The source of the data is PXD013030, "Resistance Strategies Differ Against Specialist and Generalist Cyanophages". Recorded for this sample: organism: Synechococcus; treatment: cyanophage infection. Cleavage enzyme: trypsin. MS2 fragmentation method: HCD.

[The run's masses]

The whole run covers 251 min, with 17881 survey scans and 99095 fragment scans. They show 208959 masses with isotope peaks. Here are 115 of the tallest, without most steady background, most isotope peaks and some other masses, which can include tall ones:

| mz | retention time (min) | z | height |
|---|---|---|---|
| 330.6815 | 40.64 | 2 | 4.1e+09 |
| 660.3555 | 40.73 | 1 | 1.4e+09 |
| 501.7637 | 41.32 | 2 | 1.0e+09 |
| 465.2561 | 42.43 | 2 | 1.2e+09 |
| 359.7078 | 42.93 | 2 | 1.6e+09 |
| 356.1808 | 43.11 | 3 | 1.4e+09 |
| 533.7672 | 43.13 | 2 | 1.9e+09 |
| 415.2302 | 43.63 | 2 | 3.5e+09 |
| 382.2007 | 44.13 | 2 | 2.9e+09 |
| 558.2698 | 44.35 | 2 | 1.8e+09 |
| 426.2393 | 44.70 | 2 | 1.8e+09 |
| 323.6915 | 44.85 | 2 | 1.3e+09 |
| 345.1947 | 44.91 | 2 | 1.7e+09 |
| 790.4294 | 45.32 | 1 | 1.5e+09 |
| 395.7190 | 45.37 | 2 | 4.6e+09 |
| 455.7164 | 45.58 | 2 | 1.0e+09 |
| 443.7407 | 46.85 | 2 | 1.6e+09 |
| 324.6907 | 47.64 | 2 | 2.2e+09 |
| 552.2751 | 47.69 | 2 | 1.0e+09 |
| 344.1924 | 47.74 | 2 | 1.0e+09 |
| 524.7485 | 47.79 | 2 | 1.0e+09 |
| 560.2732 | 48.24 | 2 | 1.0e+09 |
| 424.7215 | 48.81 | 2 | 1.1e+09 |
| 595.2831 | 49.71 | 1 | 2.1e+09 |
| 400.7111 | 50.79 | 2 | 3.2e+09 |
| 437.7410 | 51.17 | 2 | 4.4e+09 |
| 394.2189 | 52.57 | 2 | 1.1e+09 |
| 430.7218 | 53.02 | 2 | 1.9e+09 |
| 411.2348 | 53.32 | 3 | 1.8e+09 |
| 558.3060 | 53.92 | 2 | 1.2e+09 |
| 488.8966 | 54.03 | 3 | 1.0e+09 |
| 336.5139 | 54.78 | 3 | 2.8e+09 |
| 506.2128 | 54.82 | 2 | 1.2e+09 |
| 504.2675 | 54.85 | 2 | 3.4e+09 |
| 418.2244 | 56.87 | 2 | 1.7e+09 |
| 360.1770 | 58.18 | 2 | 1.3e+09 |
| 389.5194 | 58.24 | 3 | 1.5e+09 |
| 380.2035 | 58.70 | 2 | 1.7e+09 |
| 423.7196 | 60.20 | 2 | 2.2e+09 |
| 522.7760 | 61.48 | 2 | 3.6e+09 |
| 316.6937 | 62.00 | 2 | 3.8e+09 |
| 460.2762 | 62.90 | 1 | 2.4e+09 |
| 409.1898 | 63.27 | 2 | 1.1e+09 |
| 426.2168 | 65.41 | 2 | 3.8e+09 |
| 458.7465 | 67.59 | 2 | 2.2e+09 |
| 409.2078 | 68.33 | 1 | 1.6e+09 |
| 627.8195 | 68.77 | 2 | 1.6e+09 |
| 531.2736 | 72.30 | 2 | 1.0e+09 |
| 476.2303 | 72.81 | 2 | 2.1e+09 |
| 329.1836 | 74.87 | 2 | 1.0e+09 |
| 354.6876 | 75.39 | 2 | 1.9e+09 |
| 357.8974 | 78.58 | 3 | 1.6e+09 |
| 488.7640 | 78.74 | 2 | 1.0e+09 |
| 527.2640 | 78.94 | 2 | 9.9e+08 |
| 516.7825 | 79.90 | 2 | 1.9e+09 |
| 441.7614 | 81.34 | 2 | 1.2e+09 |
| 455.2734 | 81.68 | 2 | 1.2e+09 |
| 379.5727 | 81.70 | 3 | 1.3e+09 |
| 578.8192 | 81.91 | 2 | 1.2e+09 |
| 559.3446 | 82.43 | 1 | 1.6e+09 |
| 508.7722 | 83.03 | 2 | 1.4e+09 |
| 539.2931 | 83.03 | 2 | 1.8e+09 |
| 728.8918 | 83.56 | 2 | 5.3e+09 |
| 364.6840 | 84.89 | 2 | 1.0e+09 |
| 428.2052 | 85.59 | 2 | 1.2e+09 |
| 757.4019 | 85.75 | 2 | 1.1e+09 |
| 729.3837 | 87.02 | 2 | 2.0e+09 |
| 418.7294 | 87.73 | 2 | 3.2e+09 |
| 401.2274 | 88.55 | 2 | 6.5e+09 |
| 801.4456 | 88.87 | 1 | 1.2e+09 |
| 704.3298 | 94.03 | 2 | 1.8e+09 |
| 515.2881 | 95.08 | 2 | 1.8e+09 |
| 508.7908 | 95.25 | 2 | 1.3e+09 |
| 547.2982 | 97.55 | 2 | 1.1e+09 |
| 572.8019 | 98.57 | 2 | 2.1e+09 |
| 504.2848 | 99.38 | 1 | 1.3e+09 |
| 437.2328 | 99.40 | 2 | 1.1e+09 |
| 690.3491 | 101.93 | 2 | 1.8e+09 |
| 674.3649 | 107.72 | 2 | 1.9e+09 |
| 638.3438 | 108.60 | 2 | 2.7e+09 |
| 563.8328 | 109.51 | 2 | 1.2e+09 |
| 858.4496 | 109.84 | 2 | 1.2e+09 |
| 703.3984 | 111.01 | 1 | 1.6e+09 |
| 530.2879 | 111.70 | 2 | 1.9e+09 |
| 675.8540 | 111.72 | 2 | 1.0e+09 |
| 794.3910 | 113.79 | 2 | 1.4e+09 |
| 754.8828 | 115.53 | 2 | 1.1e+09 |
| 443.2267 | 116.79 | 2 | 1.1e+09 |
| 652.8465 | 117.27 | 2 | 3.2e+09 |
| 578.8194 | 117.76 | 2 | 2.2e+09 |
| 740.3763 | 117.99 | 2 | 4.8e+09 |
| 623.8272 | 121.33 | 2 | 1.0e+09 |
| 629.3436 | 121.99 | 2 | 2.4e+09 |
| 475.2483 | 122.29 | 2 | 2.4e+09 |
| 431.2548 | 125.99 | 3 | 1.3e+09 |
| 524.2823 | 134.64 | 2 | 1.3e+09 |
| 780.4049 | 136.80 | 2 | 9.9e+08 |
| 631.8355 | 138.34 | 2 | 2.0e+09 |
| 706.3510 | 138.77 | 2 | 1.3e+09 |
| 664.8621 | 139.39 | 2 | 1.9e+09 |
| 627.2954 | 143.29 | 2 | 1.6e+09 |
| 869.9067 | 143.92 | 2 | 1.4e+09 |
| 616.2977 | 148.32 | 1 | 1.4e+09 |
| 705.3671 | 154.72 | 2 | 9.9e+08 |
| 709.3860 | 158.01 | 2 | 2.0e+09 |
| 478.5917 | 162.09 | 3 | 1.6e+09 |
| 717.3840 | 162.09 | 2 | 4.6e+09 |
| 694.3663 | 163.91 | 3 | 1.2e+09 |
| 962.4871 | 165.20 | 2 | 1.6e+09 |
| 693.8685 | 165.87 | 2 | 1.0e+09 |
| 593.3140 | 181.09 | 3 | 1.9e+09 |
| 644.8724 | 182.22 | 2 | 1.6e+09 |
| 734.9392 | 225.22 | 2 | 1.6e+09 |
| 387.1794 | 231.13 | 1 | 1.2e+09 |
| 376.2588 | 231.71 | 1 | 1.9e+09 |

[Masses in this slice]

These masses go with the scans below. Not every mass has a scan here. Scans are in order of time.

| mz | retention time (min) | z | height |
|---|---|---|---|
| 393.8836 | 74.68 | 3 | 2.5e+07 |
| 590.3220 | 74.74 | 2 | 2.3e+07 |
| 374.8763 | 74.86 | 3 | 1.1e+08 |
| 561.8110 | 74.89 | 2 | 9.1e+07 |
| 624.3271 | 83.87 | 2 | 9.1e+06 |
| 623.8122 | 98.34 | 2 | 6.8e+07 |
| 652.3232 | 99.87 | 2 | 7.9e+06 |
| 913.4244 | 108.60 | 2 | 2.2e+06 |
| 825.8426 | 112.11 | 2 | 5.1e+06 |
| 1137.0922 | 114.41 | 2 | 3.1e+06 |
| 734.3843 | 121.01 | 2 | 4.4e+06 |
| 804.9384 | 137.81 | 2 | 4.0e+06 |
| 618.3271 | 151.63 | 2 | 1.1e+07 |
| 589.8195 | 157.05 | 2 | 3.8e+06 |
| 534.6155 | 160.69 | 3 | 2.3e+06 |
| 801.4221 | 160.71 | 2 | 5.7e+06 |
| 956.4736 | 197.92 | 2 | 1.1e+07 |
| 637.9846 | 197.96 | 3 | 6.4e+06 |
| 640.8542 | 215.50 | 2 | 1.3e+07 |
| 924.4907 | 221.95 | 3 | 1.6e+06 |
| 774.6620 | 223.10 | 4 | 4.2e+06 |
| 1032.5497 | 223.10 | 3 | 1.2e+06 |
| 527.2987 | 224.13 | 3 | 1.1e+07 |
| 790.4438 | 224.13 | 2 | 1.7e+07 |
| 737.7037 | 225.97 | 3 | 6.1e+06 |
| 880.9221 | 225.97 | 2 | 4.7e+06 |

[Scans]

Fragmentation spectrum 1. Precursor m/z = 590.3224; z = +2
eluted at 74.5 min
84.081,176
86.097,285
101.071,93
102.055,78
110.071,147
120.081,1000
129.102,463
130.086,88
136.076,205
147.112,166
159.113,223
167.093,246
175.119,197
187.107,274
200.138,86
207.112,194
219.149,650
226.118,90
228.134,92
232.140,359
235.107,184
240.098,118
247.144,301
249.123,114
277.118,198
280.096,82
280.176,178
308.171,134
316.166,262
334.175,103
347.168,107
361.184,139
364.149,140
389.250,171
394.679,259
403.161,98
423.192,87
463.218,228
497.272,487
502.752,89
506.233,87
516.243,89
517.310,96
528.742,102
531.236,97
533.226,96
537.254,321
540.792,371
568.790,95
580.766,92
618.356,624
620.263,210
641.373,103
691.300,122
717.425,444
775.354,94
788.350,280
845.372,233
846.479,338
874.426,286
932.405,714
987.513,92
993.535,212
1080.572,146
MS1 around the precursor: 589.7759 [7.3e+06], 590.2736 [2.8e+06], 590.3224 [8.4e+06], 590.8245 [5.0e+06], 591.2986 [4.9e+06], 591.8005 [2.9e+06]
Matched peaks:
mz,ion
147.112,y1
389.250,y3
517.310,y4
618.356,y5
717.425,y6
993.535,y8
497.272,y8++
1080.572,y9
540.792,y9++
187.107,b2
334.175,b3
463.218,b4
129.102,y1-H2O
130.086,y1-NH3
316.166,b3-H2O
159.113,a2
364.149,internal SFE
84.081,imm. K-NH3
101.071,imm. Q
102.055,imm. E
120.081,imm. F
Leading candidate: VSFEVTQGK[+57.0215]K
Estimated confidence: medium, 75%
Alternative assignments: anything else, very low, 25%

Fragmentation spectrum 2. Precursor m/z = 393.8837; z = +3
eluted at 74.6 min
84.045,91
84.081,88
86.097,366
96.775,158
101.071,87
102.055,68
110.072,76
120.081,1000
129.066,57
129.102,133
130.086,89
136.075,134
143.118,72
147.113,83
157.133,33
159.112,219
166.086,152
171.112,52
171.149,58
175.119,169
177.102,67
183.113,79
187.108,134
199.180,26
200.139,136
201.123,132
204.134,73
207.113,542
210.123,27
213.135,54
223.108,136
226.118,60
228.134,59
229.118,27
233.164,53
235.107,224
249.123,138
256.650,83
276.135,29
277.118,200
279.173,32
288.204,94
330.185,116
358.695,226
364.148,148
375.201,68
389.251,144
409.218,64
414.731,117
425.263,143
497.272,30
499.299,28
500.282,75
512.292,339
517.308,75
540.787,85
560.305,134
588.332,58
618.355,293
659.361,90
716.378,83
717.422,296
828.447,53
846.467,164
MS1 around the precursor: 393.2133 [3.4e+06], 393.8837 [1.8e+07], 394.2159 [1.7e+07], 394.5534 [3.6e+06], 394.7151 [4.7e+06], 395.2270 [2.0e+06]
Matched peaks:
mz,ion
147.113,y1
389.251,y3
517.308,y4
618.355,y5
717.422,y6
846.467,y7
497.272,y8++
540.787,y9++
187.108,b2
129.102,y1-H2O
130.086,y1-NH3
499.299,y4-H2O
500.282,y4-NH3
414.731,y7-H2O++
159.112,a2
364.148,internal SFE
84.045,imm. E-H2O
84.081,imm. K-NH3
101.071,imm. Q
102.055,imm. E
120.081,imm. F
Leading candidate: VSFEVTQGK[+57.0215]K
Estimated confidence: medium, 75%
Alternative assignments: anything else, very low, 25%

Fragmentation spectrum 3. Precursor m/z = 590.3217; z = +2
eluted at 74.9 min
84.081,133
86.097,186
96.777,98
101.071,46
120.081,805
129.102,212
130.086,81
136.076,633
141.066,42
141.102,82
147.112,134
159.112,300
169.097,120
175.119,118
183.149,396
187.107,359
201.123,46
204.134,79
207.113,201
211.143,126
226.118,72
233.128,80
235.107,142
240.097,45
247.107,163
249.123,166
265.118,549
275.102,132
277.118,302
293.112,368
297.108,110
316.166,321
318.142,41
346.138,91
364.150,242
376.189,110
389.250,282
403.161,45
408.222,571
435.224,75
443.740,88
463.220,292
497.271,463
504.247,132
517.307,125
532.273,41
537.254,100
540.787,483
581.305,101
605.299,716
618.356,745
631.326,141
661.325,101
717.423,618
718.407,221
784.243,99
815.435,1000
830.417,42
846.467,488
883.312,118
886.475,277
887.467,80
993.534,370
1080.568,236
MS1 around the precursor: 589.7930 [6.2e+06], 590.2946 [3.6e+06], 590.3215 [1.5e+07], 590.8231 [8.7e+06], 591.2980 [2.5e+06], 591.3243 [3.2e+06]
Matched peaks:
mz,ion
147.112,y1
389.250,y3
517.307,y4
618.356,y5
717.423,y6
846.467,y7
993.534,y8
497.271,y8++
1080.568,y9
540.787,y9++
187.107,b2
463.220,b4
129.102,y1-H2O
130.086,y1-NH3
532.273,y9-NH3++
169.097,b2-H2O
316.166,b3-H2O
159.112,a2
435.224,a4
201.123,internal VT
207.113,internal SF-CO
235.107,internal SF
249.123,internal FE-CO
277.118,internal FE
346.138,internal SFE-H2O
364.150,internal SFE
376.189,internal FEV
84.081,imm. K-NH3
101.071,imm. Q
120.081,imm. F
Leading candidate: VSFEVTQGK[+57.0215]K
Estimated confidence: medium, 75%
Alternative assignments: anything else, very low, 25%

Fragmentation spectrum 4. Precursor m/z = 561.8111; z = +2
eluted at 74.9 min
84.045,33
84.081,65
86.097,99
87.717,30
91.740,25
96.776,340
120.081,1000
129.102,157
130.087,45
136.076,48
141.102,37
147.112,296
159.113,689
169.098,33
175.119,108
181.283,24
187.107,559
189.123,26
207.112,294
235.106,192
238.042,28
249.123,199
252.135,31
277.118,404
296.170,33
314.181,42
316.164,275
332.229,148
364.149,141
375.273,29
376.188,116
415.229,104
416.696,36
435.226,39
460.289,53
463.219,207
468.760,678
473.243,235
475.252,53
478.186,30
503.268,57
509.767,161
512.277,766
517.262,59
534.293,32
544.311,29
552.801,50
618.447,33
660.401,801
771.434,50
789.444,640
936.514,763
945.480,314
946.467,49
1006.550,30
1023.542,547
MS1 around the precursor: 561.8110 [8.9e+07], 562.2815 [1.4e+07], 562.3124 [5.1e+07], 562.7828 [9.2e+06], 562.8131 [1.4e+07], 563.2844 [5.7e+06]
Matched peaks:
mz,ion
147.112,y1
332.229,y3
460.289,y4
660.401,y6
789.444,y7
936.514,y8
468.760,y8++
1023.542,y9
512.277,y9++
187.107,b2
463.219,b4
129.102,y1-H2O
130.087,y1-NH3
544.311,y5-NH3
771.434,y7-H2O
503.268,y9-H2O++
169.098,b2-H2O
316.164,b3-H2O
159.113,a2
435.226,a4
552.801,precursor-H2O++
207.112,internal SF-CO
235.106,internal SF
249.123,internal FE-CO
277.118,internal FE
314.181,internal QGK
364.149,internal SFE
376.188,internal FEV
415.229,internal TQGK
84.045,imm. E-H2O
84.081,imm. K-NH3
120.081,imm. F
Leading candidate: VSFEVTQGKK
Estimated confidence: high, 99%
Alternative assignments: nothing close

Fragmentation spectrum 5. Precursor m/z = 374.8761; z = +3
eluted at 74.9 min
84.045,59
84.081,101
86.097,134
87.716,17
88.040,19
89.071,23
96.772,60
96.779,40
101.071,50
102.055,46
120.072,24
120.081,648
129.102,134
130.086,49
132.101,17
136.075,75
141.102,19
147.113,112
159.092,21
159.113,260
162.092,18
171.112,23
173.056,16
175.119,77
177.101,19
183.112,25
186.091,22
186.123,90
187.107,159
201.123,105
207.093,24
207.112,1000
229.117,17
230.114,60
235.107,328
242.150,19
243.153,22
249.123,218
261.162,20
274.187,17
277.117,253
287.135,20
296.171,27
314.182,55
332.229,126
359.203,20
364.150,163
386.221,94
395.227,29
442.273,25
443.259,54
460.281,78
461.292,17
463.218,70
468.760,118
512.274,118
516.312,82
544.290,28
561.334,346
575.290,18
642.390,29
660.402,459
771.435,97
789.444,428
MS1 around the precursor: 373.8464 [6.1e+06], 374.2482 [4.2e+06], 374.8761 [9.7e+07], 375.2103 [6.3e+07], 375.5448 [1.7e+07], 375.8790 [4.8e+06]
Same neutral mass as scan 4, in a different charge state and at about the same time. The peaks in common include that scan's b2, b4, y1, y3, y6, y7, y8++ and y9++.
Matched peaks:
mz,ion
147.113,y1
332.229,y3
561.334,y5
660.402,y6
789.444,y7
395.227,y7++
468.760,y8++
512.274,y9++
187.107,b2
463.218,b4
129.102,y1-H2O
130.086,y1-NH3
442.273,y4-H2O
443.259,y4-NH3
642.390,y6-H2O
771.435,y7-H2O
386.221,y7-H2O++
159.113,a2
183.112,internal VT-H2O
186.123,internal GK
201.123,internal VT
207.112,internal SF-CO
229.117,internal EV
230.114,internal TQ
235.107,internal SF
249.123,internal FE-CO
277.117,internal FE
287.135,internal TQG
314.182,internal QGK
364.150,internal SFE
84.045,imm. E-H2O
84.081,imm. K-NH3
101.071,imm. Q
102.055,imm. E
120.081,imm. F
Leading candidate: VSFEVTQGKK
Estimated confidence: high, 99%
Alternative assignments: nothing close

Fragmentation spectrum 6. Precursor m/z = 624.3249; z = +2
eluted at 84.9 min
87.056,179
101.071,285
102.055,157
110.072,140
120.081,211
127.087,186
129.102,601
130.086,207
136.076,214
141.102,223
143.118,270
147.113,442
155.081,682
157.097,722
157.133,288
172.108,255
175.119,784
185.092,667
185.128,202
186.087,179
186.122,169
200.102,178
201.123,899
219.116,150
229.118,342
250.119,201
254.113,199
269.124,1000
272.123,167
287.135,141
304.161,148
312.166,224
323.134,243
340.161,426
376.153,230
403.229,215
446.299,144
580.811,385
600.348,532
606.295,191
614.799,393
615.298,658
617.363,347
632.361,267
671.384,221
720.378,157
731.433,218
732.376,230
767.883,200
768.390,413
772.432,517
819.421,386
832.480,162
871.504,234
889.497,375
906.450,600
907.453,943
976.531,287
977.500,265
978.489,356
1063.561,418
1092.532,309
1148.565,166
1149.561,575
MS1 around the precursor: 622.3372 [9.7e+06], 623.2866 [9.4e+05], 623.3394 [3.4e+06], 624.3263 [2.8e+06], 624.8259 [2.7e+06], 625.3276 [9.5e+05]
Matched peaks:
mz,ion
147.113,y1
446.299,y4
632.361,y6
731.433,y7
832.480,y8
889.497,y9
976.531,y10
1063.561,y11
580.811,y12++
185.092,b2
272.123,b3
129.102,y1-H2O
130.086,y1-NH3
254.113,b3-H2O
157.097,a2
Leading candidate: SPSSGTVADVTVK
Estimated confidence: high, 99%
Alternative assignments: nothing close

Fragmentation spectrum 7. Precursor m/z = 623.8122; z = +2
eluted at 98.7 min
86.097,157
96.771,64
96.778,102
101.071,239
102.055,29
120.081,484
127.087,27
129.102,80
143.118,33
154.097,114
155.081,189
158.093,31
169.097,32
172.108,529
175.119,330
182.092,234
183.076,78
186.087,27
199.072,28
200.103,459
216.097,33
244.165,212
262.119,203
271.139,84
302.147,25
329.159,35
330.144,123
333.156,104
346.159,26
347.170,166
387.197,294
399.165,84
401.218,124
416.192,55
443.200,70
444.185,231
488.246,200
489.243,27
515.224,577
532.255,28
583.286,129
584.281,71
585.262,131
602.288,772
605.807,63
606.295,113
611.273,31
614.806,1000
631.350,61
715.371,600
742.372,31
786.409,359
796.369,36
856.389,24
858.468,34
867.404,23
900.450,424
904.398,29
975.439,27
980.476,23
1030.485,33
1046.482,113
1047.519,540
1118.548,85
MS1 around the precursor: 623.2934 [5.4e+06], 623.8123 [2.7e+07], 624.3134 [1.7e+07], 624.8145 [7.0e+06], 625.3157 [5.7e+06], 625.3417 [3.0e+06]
Matched peaks:
mz,ion
175.119,y1
387.197,y3
488.246,y4
602.288,y5
715.371,y6
786.409,y7
900.450,y8
1047.519,y9
1118.548,y10
200.103,b2
347.170,b3
532.255,b5
158.093,y1-NH3
584.281,y5-H2O
585.262,y5-NH3
1030.485,y9-NH3
182.092,b2-H2O
183.076,b2-NH3
329.159,b3-H2O
330.144,b3-NH3
443.200,b4-H2O
444.185,b4-NH3
515.224,b5-NH3
101.071,a1
172.108,a2
614.806,precursor-H2O++
186.087,internal NA
216.097,internal NT
262.119,internal FN
333.156,internal AFN
86.097,imm. L/I
120.081,imm. F
Leading candidate: QAFNAINTPDR
Estimated confidence: high, 99%
Alternative assignments: nothing close

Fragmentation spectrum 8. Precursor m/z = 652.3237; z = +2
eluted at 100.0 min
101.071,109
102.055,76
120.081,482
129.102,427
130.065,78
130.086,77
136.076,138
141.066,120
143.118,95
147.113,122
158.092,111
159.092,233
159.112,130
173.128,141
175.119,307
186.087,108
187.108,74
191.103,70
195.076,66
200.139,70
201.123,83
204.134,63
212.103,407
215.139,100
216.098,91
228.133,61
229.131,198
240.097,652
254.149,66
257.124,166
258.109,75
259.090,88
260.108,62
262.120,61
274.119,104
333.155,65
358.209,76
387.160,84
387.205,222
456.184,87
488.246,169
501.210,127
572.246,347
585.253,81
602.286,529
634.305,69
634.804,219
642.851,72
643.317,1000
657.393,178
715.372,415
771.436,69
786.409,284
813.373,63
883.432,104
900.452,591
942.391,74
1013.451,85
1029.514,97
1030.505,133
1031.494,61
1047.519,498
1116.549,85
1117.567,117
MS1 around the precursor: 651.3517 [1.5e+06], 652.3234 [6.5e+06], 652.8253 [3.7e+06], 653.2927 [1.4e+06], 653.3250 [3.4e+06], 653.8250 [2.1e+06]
Compared with scan 7, this peptide measures about 57.02 Da heavier. Recurring here: that scan's y1, y4, y5, y6, y7, y8 and y9. Moved by the same mass: that scan's b2 to 257.124.
Matched peaks:
mz,ion
175.119,y1
488.246,y4
602.286,y5
715.372,y6
786.409,y7
900.452,y8
1047.519,y9
186.087,b1
257.124,b2
883.432,y8-NH3
1029.514,y9-H2O
240.097,b2-NH3
501.210,b4-NH3
572.246,b5-NH3
158.092,a1
229.131,a2
643.317,precursor-H2O++
200.139,internal IN-CO
216.098,internal NT
228.133,internal IN
262.120,internal FN
333.155,internal AFN
101.071,imm. Q
120.081,imm. F
Leading candidate: [+57.0215]-QAFNAINTPDR
Estimated confidence: medium, 65%
Alternative assignments: anything else, very low, 35%

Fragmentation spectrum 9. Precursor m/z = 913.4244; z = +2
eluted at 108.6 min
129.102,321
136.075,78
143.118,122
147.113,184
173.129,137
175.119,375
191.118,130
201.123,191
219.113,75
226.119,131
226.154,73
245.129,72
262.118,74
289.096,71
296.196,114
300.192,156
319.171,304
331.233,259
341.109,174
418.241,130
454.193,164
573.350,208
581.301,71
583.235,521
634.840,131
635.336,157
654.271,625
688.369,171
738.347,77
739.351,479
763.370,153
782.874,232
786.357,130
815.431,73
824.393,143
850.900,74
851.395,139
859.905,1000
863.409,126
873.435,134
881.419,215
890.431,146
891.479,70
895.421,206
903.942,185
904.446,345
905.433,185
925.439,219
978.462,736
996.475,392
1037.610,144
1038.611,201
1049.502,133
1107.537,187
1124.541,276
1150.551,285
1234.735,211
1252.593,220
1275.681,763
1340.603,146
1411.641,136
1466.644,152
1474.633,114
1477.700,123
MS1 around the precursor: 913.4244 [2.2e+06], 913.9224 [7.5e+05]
Matched peaks:
mz,ion
175.119,y1
319.171,y3
418.241,y4
581.301,y5
824.393,y7
925.439,y8
996.475,y9
1124.541,y10
1252.593,y11
1477.700,y13
739.351,y13++
782.874,y14++
262.118,b2
978.462,y9-H2O
136.075,imm. Y
Leading candidate: FNSPQQQATQDYVSGR
Estimated confidence: high, 99%
Alternative assignments: nothing close

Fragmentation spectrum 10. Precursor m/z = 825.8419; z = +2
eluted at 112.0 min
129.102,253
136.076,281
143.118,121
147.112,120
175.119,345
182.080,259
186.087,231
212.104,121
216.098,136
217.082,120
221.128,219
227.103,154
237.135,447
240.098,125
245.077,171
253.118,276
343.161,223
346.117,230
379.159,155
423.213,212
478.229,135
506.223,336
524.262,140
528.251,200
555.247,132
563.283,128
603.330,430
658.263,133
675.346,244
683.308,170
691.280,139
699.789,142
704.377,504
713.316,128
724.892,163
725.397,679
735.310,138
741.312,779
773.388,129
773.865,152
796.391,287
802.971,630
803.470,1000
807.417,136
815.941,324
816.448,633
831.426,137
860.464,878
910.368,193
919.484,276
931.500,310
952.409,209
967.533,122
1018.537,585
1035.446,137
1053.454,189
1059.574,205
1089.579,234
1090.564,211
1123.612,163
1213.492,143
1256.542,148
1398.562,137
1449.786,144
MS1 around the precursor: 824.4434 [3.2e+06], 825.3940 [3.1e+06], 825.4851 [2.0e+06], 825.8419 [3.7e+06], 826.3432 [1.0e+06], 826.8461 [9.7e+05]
Matched peaks:
mz,ion
182.080,y1
253.118,y2
910.368,y8
237.135,b2
423.213,b3
524.262,b4
741.312,b6
952.409,b8
1053.454,b9
1213.492,b10
1398.562,b12
699.789,b12++
735.310,b13++
563.283,b5-H2O
1035.446,b9-H2O
691.280,b12-NH3++
713.316,a6
346.117,internal C[+57.0215]GQ
658.263,internal PNTC[+57.0215]GQ
136.076,imm. Y
Leading candidate: VHWTGC[+57.0215]PNTC[+57.0215]GQAY
Estimated confidence: high, 99%
Alternative assignments: nothing close

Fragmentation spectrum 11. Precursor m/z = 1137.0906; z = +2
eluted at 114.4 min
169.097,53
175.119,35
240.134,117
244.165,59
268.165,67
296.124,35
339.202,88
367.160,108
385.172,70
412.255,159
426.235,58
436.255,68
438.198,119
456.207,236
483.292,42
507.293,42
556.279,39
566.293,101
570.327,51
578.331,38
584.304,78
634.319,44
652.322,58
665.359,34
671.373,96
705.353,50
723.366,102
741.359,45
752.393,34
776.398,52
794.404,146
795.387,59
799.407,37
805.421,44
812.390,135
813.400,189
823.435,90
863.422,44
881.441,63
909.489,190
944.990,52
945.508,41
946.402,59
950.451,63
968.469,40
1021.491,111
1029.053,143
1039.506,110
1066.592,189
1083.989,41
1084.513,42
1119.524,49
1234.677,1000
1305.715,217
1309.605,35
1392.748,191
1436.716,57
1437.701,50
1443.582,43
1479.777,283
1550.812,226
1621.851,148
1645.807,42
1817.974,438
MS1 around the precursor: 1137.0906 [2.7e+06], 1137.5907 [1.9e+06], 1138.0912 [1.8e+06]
Matched peaks:
mz,ion
244.165,y2
412.255,y4
483.292,y5
570.327,y6
671.373,y7
1066.592,y11
1234.677,y13
1305.715,y14
1392.748,y15
1479.777,y16
1550.812,y17
1621.851,y18
1817.974,y20
909.489,y20++
1029.053,y23++
385.172,b4
456.207,b5
723.366,b8
794.404,b9
881.441,b10
968.469,b11
1039.506,b12
296.124,b3-H2O
367.160,b4-H2O
438.198,b5-H2O
634.319,b7-H2O
705.353,b8-H2O
776.398,b9-H2O
863.422,b10-H2O
950.451,b11-H2O
1021.491,b12-H2O
169.097,internal PA
240.134,internal PAA
268.165,internal APV
339.202,internal AAPV
426.235,internal PVAAS
436.255,internal PAAPV
507.293,internal PAAPVA
584.304,internal PQAVTS
Leading candidate: ESPAAPVAASSAPAPQAVTSAPAPK
Estimated confidence: high, 99%
Alternative assignments: nothing close

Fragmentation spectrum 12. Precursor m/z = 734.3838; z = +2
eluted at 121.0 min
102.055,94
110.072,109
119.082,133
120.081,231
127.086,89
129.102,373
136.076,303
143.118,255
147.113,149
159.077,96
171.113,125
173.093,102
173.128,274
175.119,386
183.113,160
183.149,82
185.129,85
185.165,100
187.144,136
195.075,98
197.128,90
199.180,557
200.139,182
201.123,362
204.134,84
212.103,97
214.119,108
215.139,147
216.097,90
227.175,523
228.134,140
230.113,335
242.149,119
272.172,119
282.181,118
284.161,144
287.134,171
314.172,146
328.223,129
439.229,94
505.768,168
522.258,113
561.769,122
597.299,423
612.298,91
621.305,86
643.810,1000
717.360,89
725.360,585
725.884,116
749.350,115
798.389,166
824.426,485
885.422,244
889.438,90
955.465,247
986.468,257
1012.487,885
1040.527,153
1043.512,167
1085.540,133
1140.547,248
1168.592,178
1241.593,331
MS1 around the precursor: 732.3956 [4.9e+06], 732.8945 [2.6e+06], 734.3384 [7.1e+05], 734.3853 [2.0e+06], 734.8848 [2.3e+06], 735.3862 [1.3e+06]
Matched peaks:
mz,ion
175.119,y1
439.229,y3
597.299,y5
725.360,y6
824.426,y7
955.465,y8
1012.487,y9
1140.547,y10
1241.593,y11
621.305,y11++
227.175,b2
328.223,b3
561.769,y10-H2O++
612.298,y11-H2O++
199.180,a2
159.077,internal GT
187.144,internal LT-CO
197.128,internal LT-H2O
200.139,internal VQ-CO
212.103,internal TQ-H2O
215.139,internal LT
228.134,internal VQ
230.113,internal TQ
287.134,internal TQG
136.076,imm. Y
Leading candidate: LLTQGMVQGTTYR
Estimated confidence: high, 99%
Alternative assignments: nothing close

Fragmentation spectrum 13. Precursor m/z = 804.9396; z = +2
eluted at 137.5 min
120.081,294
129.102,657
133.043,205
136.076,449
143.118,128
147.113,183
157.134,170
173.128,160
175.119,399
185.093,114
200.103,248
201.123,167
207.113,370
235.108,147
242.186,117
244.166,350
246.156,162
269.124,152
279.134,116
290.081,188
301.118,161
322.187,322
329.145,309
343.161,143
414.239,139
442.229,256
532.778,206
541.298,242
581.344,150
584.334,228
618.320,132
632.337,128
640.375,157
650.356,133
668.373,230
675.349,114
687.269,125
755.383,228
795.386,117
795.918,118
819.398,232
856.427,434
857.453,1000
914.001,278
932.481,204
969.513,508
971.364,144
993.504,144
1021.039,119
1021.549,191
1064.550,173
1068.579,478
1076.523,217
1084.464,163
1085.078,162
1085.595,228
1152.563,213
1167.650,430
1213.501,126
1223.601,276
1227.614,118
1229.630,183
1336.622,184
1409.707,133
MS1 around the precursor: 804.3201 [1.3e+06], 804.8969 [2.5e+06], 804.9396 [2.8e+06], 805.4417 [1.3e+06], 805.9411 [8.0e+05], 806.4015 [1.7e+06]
Matched peaks:
mz,ion
175.119,y1
618.320,y5
755.383,y6
856.427,y7
969.513,y8
1068.579,y9
1167.650,y10
200.103,b3
329.145,b4
442.229,b5
541.298,b6
Leading candidate: AGAEIVVITHEVSQR
Estimated confidence: high, 99%
Alternative assignments: nothing close

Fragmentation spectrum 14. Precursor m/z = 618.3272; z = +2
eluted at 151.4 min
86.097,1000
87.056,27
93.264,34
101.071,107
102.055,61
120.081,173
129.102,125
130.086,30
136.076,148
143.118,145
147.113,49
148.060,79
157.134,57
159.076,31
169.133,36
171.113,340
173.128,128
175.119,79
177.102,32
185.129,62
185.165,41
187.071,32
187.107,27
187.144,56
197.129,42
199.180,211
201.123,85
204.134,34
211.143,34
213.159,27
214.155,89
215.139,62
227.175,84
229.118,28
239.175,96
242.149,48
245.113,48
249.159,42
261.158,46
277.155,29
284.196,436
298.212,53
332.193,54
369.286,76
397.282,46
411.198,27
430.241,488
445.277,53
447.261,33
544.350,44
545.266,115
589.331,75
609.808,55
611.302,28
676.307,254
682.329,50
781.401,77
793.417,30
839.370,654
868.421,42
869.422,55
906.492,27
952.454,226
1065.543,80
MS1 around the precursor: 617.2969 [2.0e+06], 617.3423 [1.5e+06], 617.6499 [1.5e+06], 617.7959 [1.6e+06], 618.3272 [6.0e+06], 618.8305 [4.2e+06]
Matched peaks:
mz,ion
147.113,y1
676.307,y5
952.454,y7
1065.543,y8
171.113,b2
284.196,b3
447.261,b4
129.102,y1-H2O
130.086,y1-NH3
245.113,y2-NH3
143.118,a2
609.808,precursor-NH3++
199.180,internal II-CO
201.123,internal ID-CO
227.175,internal II
229.118,internal ID
249.159,internal IY-CO
277.155,internal IY
86.097,imm. L/I
136.076,imm. Y
Leading candidate: GIIYIDE[+57.0215]IDK
Estimated confidence: very low, 30%
Alternative assignments: GIIYID[+57.0215]EIDK, very low, 25%; GIIYIDEID[+57.0215]K, very low, 5%; anything else, low, 40%
The site of the modification is ambiguous.

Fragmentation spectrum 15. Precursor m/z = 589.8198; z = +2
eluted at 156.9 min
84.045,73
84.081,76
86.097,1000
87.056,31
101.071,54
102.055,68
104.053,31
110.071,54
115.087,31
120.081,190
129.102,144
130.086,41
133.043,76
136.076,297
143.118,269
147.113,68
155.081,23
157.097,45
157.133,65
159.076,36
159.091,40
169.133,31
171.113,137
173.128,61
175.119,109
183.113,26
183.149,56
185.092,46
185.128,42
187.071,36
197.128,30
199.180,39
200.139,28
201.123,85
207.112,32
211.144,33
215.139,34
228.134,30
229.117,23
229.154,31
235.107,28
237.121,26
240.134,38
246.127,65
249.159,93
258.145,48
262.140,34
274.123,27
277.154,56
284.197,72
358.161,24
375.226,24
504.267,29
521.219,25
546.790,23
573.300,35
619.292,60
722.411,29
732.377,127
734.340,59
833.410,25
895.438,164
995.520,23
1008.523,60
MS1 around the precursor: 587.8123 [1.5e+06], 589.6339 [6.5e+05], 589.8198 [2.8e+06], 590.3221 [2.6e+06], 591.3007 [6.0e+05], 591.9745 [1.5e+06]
Matched peaks:
mz,ion
147.113,y1
262.140,y2
375.226,y3
504.267,y4
619.292,y5
732.377,y6
895.438,y7
1008.523,y8
171.113,b2
284.197,b3
129.102,y1-H2O
130.086,y1-NH3
143.118,a2
201.123,internal ID-CO
229.117,internal ID
249.159,internal IY-CO
277.154,internal IY
358.161,internal IDE
84.045,imm. E-H2O
84.081,imm. K-NH3
86.097,imm. L/I
102.055,imm. E
136.076,imm. Y
Leading candidate: GIIYIDEIDK
Estimated confidence: high, 99%
Alternative assignments: nothing close

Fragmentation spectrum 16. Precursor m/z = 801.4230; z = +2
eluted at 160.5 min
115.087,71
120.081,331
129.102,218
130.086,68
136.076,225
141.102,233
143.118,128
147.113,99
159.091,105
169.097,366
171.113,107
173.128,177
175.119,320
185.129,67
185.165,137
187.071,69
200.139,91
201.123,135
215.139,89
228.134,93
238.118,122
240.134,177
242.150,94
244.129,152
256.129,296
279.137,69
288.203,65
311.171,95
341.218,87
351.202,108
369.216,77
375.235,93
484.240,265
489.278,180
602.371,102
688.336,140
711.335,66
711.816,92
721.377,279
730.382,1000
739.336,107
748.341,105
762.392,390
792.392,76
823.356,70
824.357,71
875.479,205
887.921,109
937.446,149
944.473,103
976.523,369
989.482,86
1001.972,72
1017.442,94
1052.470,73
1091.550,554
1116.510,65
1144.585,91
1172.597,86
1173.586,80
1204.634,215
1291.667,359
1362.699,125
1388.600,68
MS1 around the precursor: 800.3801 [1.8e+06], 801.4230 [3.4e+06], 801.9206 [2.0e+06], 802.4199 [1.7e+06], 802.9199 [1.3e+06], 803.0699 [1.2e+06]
Matched peaks:
mz,ion
175.119,y1
288.203,y2
375.235,y3
489.278,y4
762.392,y6
875.479,y7
976.523,y8
1091.550,y9
1204.634,y10
1291.667,y11
1362.699,y12
730.382,y13++
240.134,b3
311.171,b4
721.377,y13-H2O++
115.087,a2
141.102,internal AP-CO
169.097,internal AP
173.128,internal SL-CO
200.139,internal IN-CO
201.123,internal SL
215.139,internal TL
228.134,internal IN
238.118,internal PAS-H2O
256.129,internal PAS
369.216,internal PASL
484.240,internal PASLD
Leading candidate: AAPASLDTLC[+57.0215]INSIR
Estimated confidence: high, 99%
Alternative assignments: nothing close

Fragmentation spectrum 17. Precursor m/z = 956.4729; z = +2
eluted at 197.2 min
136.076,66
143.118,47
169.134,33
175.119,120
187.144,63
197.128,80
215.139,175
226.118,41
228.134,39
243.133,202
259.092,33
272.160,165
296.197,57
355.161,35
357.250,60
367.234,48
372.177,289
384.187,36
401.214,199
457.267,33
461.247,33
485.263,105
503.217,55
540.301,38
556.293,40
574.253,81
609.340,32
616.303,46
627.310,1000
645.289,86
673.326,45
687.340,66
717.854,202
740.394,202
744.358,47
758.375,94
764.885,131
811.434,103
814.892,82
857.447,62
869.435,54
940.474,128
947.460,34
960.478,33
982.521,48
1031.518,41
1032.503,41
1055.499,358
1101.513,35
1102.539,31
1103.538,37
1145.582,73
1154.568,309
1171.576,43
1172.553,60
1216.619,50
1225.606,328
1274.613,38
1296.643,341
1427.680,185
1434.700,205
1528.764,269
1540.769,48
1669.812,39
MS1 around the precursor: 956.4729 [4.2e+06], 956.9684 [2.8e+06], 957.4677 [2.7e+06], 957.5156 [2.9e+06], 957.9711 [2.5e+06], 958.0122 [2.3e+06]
Matched peaks:
mz,ion
175.119,y1
401.214,y3
627.310,y5
740.394,y6
811.434,y7
940.474,y8
1055.499,y9
1154.568,y10
1225.606,y11
1296.643,y12
1427.680,y13
1540.769,y14
1669.812,y15
243.133,b2
372.177,b3
485.263,b4
616.303,b5
687.340,b6
758.375,b7
857.447,b8
1101.513,b10
1172.553,b11
384.187,y3-NH3
215.139,a2
457.267,a4
947.460,precursor-H2O++
259.092,internal EE
503.217,internal EELM
Leading candidate: IEELMAAVDEAIPEPER
Estimated confidence: high, 99%
Alternative assignments: nothing close

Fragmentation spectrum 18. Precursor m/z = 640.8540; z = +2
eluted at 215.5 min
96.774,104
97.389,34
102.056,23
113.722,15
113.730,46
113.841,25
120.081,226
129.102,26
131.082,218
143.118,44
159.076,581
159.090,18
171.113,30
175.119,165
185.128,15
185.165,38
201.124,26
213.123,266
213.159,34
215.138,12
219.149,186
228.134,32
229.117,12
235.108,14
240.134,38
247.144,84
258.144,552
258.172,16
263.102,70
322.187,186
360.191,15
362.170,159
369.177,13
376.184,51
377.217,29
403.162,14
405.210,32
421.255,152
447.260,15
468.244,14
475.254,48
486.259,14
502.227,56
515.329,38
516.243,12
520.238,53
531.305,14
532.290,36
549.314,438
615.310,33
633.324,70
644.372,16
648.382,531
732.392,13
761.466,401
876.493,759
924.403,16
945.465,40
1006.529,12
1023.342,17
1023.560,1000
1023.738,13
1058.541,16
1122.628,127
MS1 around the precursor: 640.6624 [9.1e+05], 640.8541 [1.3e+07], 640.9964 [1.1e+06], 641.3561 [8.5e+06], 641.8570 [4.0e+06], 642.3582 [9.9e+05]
Matched peaks:
mz,ion
175.119,y1
322.187,y2
421.255,y3
549.314,y4
648.382,y5
761.466,y6
876.493,y7
1023.560,y8
1122.628,y9
159.076,b2
258.144,b3
405.210,b4
520.238,b5
633.324,b6
732.392,b7
531.305,y4-H2O
532.290,y4-NH3
1006.529,y8-NH3
240.134,b3-H2O
502.227,b5-H2O
615.310,b6-H2O
131.082,a2
377.217,a4
143.118,internal AV-CO
171.113,internal AV
185.165,internal LV-CO
201.124,internal DL-CO
213.159,internal LV
219.149,internal VF-CO
228.134,internal VQ
229.117,internal DL
235.108,internal FD-CO
247.144,internal VF
263.102,internal FD
362.170,internal VFD
376.184,internal FDL
475.254,internal VFDL
120.081,imm. F
Leading candidate: SAVFDLVQVFR
Estimated confidence: high, 99%
Alternative assignments: nothing close

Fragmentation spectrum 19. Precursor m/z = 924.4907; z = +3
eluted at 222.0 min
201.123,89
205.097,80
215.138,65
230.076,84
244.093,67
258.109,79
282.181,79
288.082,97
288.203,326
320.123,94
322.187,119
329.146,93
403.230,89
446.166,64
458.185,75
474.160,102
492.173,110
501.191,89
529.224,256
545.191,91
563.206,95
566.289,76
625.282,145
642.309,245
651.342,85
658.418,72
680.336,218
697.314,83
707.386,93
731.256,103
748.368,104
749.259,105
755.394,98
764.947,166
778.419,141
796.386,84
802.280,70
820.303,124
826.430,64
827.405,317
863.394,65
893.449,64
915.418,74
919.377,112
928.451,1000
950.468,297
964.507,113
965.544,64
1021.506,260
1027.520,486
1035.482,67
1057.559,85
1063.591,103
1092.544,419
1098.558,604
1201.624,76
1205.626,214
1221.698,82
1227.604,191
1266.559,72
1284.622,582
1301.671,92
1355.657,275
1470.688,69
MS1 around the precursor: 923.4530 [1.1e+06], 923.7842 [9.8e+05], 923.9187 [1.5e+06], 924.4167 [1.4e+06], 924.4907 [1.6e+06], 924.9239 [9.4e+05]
Matched peaks:
mz,ion
707.386,y6
778.419,y7
964.507,y9
1063.591,y10
1057.559,y21++
201.123,b2
1227.604,y24-NH3++
282.181,b3-H2O
796.386,b16-NH3++
Leading candidate: VTVEDLTGGGDHLQVSVVSVAFQGLSR picked at isotope +1
Estimated confidence: low, 60%
Alternative assignments: anything else, low, 40%

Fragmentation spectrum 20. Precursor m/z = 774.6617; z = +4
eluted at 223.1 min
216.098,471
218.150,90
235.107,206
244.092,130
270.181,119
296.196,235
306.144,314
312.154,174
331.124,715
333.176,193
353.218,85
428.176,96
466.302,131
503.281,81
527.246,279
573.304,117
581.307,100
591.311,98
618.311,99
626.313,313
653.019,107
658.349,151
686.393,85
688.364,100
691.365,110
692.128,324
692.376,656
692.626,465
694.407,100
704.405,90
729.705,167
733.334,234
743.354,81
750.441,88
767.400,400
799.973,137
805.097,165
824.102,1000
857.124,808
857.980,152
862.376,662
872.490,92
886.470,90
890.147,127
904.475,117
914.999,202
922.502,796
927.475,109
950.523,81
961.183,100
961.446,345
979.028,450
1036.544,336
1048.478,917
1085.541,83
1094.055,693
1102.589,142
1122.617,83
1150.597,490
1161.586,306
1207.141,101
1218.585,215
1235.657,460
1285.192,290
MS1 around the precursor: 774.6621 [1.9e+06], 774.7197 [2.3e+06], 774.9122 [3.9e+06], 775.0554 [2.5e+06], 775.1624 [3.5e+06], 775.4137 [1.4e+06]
Matched peaks:
mz,ion
688.364,y6
1102.589,y10
750.441,y13++
799.973,y14++
914.999,y16++
950.523,y17++
979.028,y18++
653.019,y18+++
1036.544,y19++
691.365,y19+++
1094.055,y20++
729.705,y20+++
1150.597,y21++
767.400,y21+++
1207.141,y22++
805.097,y22+++
1235.657,y23++
824.102,y23+++
1285.192,y24++
857.124,y24+++
890.147,y25+++
922.502,y26+++
216.098,b3
331.124,b4
428.176,b5
527.246,b6
626.313,b7
244.092,internal GAD
270.181,internal VGL
296.196,internal PVV
312.154,internal DPV
353.218,internal PVVG
466.302,internal PVVGL
Leading candidate: SGADPVVGLLDDGADDVLRKPFGLEELAAR
Estimated confidence: fairly high, 90%
Alternative assignments: nothing close
Likely interfering peptide: SFALTALAEAEGISVEDDAVDAK (3+, m/z 774.72): y2 218.150, b2 235.107, b3 306.144, y3 333.176, y5 503.281, b6 591.311, y6 618.311, y7 733.334, y8 862.376, b9 904.475, y9 961.446, y10 1048.478, y12 1218.585

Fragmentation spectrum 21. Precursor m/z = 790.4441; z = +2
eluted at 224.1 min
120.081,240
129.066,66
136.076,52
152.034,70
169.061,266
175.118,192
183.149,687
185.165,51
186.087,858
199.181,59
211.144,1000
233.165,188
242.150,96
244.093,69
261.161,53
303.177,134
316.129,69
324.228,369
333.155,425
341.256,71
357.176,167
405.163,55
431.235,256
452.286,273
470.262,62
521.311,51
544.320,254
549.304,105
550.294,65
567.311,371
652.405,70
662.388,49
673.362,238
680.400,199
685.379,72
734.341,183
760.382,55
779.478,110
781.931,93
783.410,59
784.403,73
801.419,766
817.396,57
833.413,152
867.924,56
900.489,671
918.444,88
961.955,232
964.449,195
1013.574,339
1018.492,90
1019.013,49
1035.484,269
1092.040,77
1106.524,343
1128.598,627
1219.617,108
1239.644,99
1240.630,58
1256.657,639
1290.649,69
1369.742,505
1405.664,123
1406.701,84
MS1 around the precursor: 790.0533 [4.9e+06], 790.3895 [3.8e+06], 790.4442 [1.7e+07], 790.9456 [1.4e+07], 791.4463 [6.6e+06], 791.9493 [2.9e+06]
Matched peaks:
mz,ion
175.118,y1
303.177,y2
431.235,y3
544.320,y4
673.362,y5
801.419,y6
900.489,y7
1013.574,y8
1128.598,y9
1256.657,y10
1369.742,y11
685.379,y11++
211.144,b2
324.228,b3
452.286,b4
567.311,b5
680.400,b6
783.410,y6-H2O
549.304,b5-H2O
662.388,b6-H2O
183.149,a2
652.405,a6
781.931,precursor-NH3++
242.150,internal LQ
244.093,internal QD
357.176,internal LQD
470.262,internal LLQD
Leading candidate: PLLQDLVQELQQR
Estimated confidence: high, 99%
Alternative assignments: nothing close

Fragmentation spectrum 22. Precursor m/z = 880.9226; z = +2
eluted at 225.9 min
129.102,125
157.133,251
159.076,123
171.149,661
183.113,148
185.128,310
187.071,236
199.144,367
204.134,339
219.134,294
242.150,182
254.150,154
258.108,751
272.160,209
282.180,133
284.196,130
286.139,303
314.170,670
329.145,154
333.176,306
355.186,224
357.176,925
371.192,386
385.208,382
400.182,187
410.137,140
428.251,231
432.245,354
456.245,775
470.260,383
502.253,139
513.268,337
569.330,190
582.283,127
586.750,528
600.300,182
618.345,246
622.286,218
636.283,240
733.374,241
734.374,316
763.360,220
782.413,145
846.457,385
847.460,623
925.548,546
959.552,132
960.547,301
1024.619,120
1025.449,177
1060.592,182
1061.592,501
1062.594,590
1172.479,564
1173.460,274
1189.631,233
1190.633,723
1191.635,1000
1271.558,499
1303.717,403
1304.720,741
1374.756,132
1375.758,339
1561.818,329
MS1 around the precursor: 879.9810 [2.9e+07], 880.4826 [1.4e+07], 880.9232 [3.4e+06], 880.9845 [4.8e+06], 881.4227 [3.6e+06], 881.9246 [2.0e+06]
Matched peaks:
mz,ion
219.134,y2
185.128,b2
242.150,b3
371.192,b4
513.268,b6
600.300,b7
763.360,b8
1025.449,b10
1271.558,b12
272.160,y3-H2O
582.283,b7-H2O
157.133,a2
Leading candidate: IAGEAASYFDM[+15.9949]VISAIS
Estimated confidence: high, 99%
Alternative assignments: nothing close

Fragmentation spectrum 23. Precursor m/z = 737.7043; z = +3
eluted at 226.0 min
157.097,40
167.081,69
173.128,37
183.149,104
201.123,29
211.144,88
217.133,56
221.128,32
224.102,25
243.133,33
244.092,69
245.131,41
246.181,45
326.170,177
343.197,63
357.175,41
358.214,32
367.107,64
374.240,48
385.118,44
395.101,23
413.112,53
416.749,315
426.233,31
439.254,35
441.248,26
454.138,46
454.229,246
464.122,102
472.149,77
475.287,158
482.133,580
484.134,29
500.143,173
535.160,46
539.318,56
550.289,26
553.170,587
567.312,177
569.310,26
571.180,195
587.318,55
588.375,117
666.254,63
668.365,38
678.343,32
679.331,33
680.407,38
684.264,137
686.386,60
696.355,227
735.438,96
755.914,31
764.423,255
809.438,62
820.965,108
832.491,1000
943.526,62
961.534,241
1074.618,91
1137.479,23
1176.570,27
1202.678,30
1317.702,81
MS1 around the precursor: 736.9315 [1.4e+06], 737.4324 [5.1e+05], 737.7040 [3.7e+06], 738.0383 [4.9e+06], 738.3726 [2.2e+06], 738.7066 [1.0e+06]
Matched peaks:
mz,ion
246.181,y2
374.240,y3
475.287,y4
588.375,y5
735.438,y6
832.491,y7
416.749,y7++
961.534,y8
1074.618,y9
1202.678,y10
1317.702,y11
764.423,y13++
820.965,y14++
413.112,b4
500.143,b5
571.180,b6
684.264,b7
1137.479,b11
943.526,y8-H2O
755.914,y13-NH3++
395.101,b4-H2O
482.133,b5-H2O
553.170,b6-H2O
666.254,b7-H2O
385.118,a4
472.149,a5
183.149,internal LP-CO
211.144,internal LP
243.133,internal LE
244.092,internal DQ
326.170,internal PLD
343.197,internal LTQ
357.175,internal LDQ
358.214,internal PFL
439.254,internal LPLD
454.229,internal PLDQ
567.312,internal PLDQL
587.318,internal PFLTQ
686.386,internal PFLTQV
696.355,internal PLDQLE
Leading candidate: C[+39.9949]DGPSALPLDQLEPFLTQVK
Estimated confidence: medium, 70%
Alternative assignments: anything else, very low, 30%

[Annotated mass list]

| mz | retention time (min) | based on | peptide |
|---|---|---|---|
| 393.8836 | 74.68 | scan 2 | VSFEVTQGK[+57.0215]K (uncertain) |
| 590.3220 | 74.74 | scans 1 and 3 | VSFEVTQGK[+57.0215]K (uncertain) |
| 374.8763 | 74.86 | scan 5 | VSFEVTQGKK |
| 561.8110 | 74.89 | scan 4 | VSFEVTQGKK |
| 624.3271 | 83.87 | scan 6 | SPSSGTVADVTVK |
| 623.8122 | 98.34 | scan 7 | QAFNAINTPDR |
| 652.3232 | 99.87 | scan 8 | [+57.0215]-QAFNAINTPDR (uncertain) |
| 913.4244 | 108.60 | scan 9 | FNSPQQQATQDYVSGR |
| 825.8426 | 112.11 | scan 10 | VHWTGC[+57.0215]PNTC[+57.0215]GQAY |
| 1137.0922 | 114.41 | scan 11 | ESPAAPVAASSAPAPQAVTSAPAPK |
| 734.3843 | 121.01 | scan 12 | LLTQGMVQGTTYR |
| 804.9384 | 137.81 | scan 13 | AGAEIVVITHEVSQR |
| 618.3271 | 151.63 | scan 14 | GIIYIDE[+57.0215]IDK (only a guess) |
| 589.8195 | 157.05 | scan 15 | GIIYIDEIDK |
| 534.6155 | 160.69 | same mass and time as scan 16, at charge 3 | AAPASLDTLC[+57.0215]INSIR |
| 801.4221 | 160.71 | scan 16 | AAPASLDTLC[+57.0215]INSIR |
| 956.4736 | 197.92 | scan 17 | IEELMAAVDEAIPEPER |
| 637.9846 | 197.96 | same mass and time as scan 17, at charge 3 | IEELMAAVDEAIPEPER |
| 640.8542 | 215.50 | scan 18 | SAVFDLVQVFR |
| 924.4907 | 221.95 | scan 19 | VTVEDLTGGGDHLQVSVVSVAFQGLSR picked at isotope +1 (uncertain) |
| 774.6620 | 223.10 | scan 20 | SGADPVVGLLDDGADDVLRKPFGLEELAAR |
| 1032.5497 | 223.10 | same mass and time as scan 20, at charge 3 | SGADPVVGLLDDGADDVLRKPFGLEELAAR |
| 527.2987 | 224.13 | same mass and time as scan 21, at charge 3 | PLLQDLVQELQQR |
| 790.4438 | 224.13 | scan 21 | PLLQDLVQELQQR |
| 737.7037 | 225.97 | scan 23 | C[+39.9949]DGPSALPLDQLEPFLTQVK (uncertain) |
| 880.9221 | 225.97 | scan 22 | IAGEAASYFDM[+15.9949]VISAIS |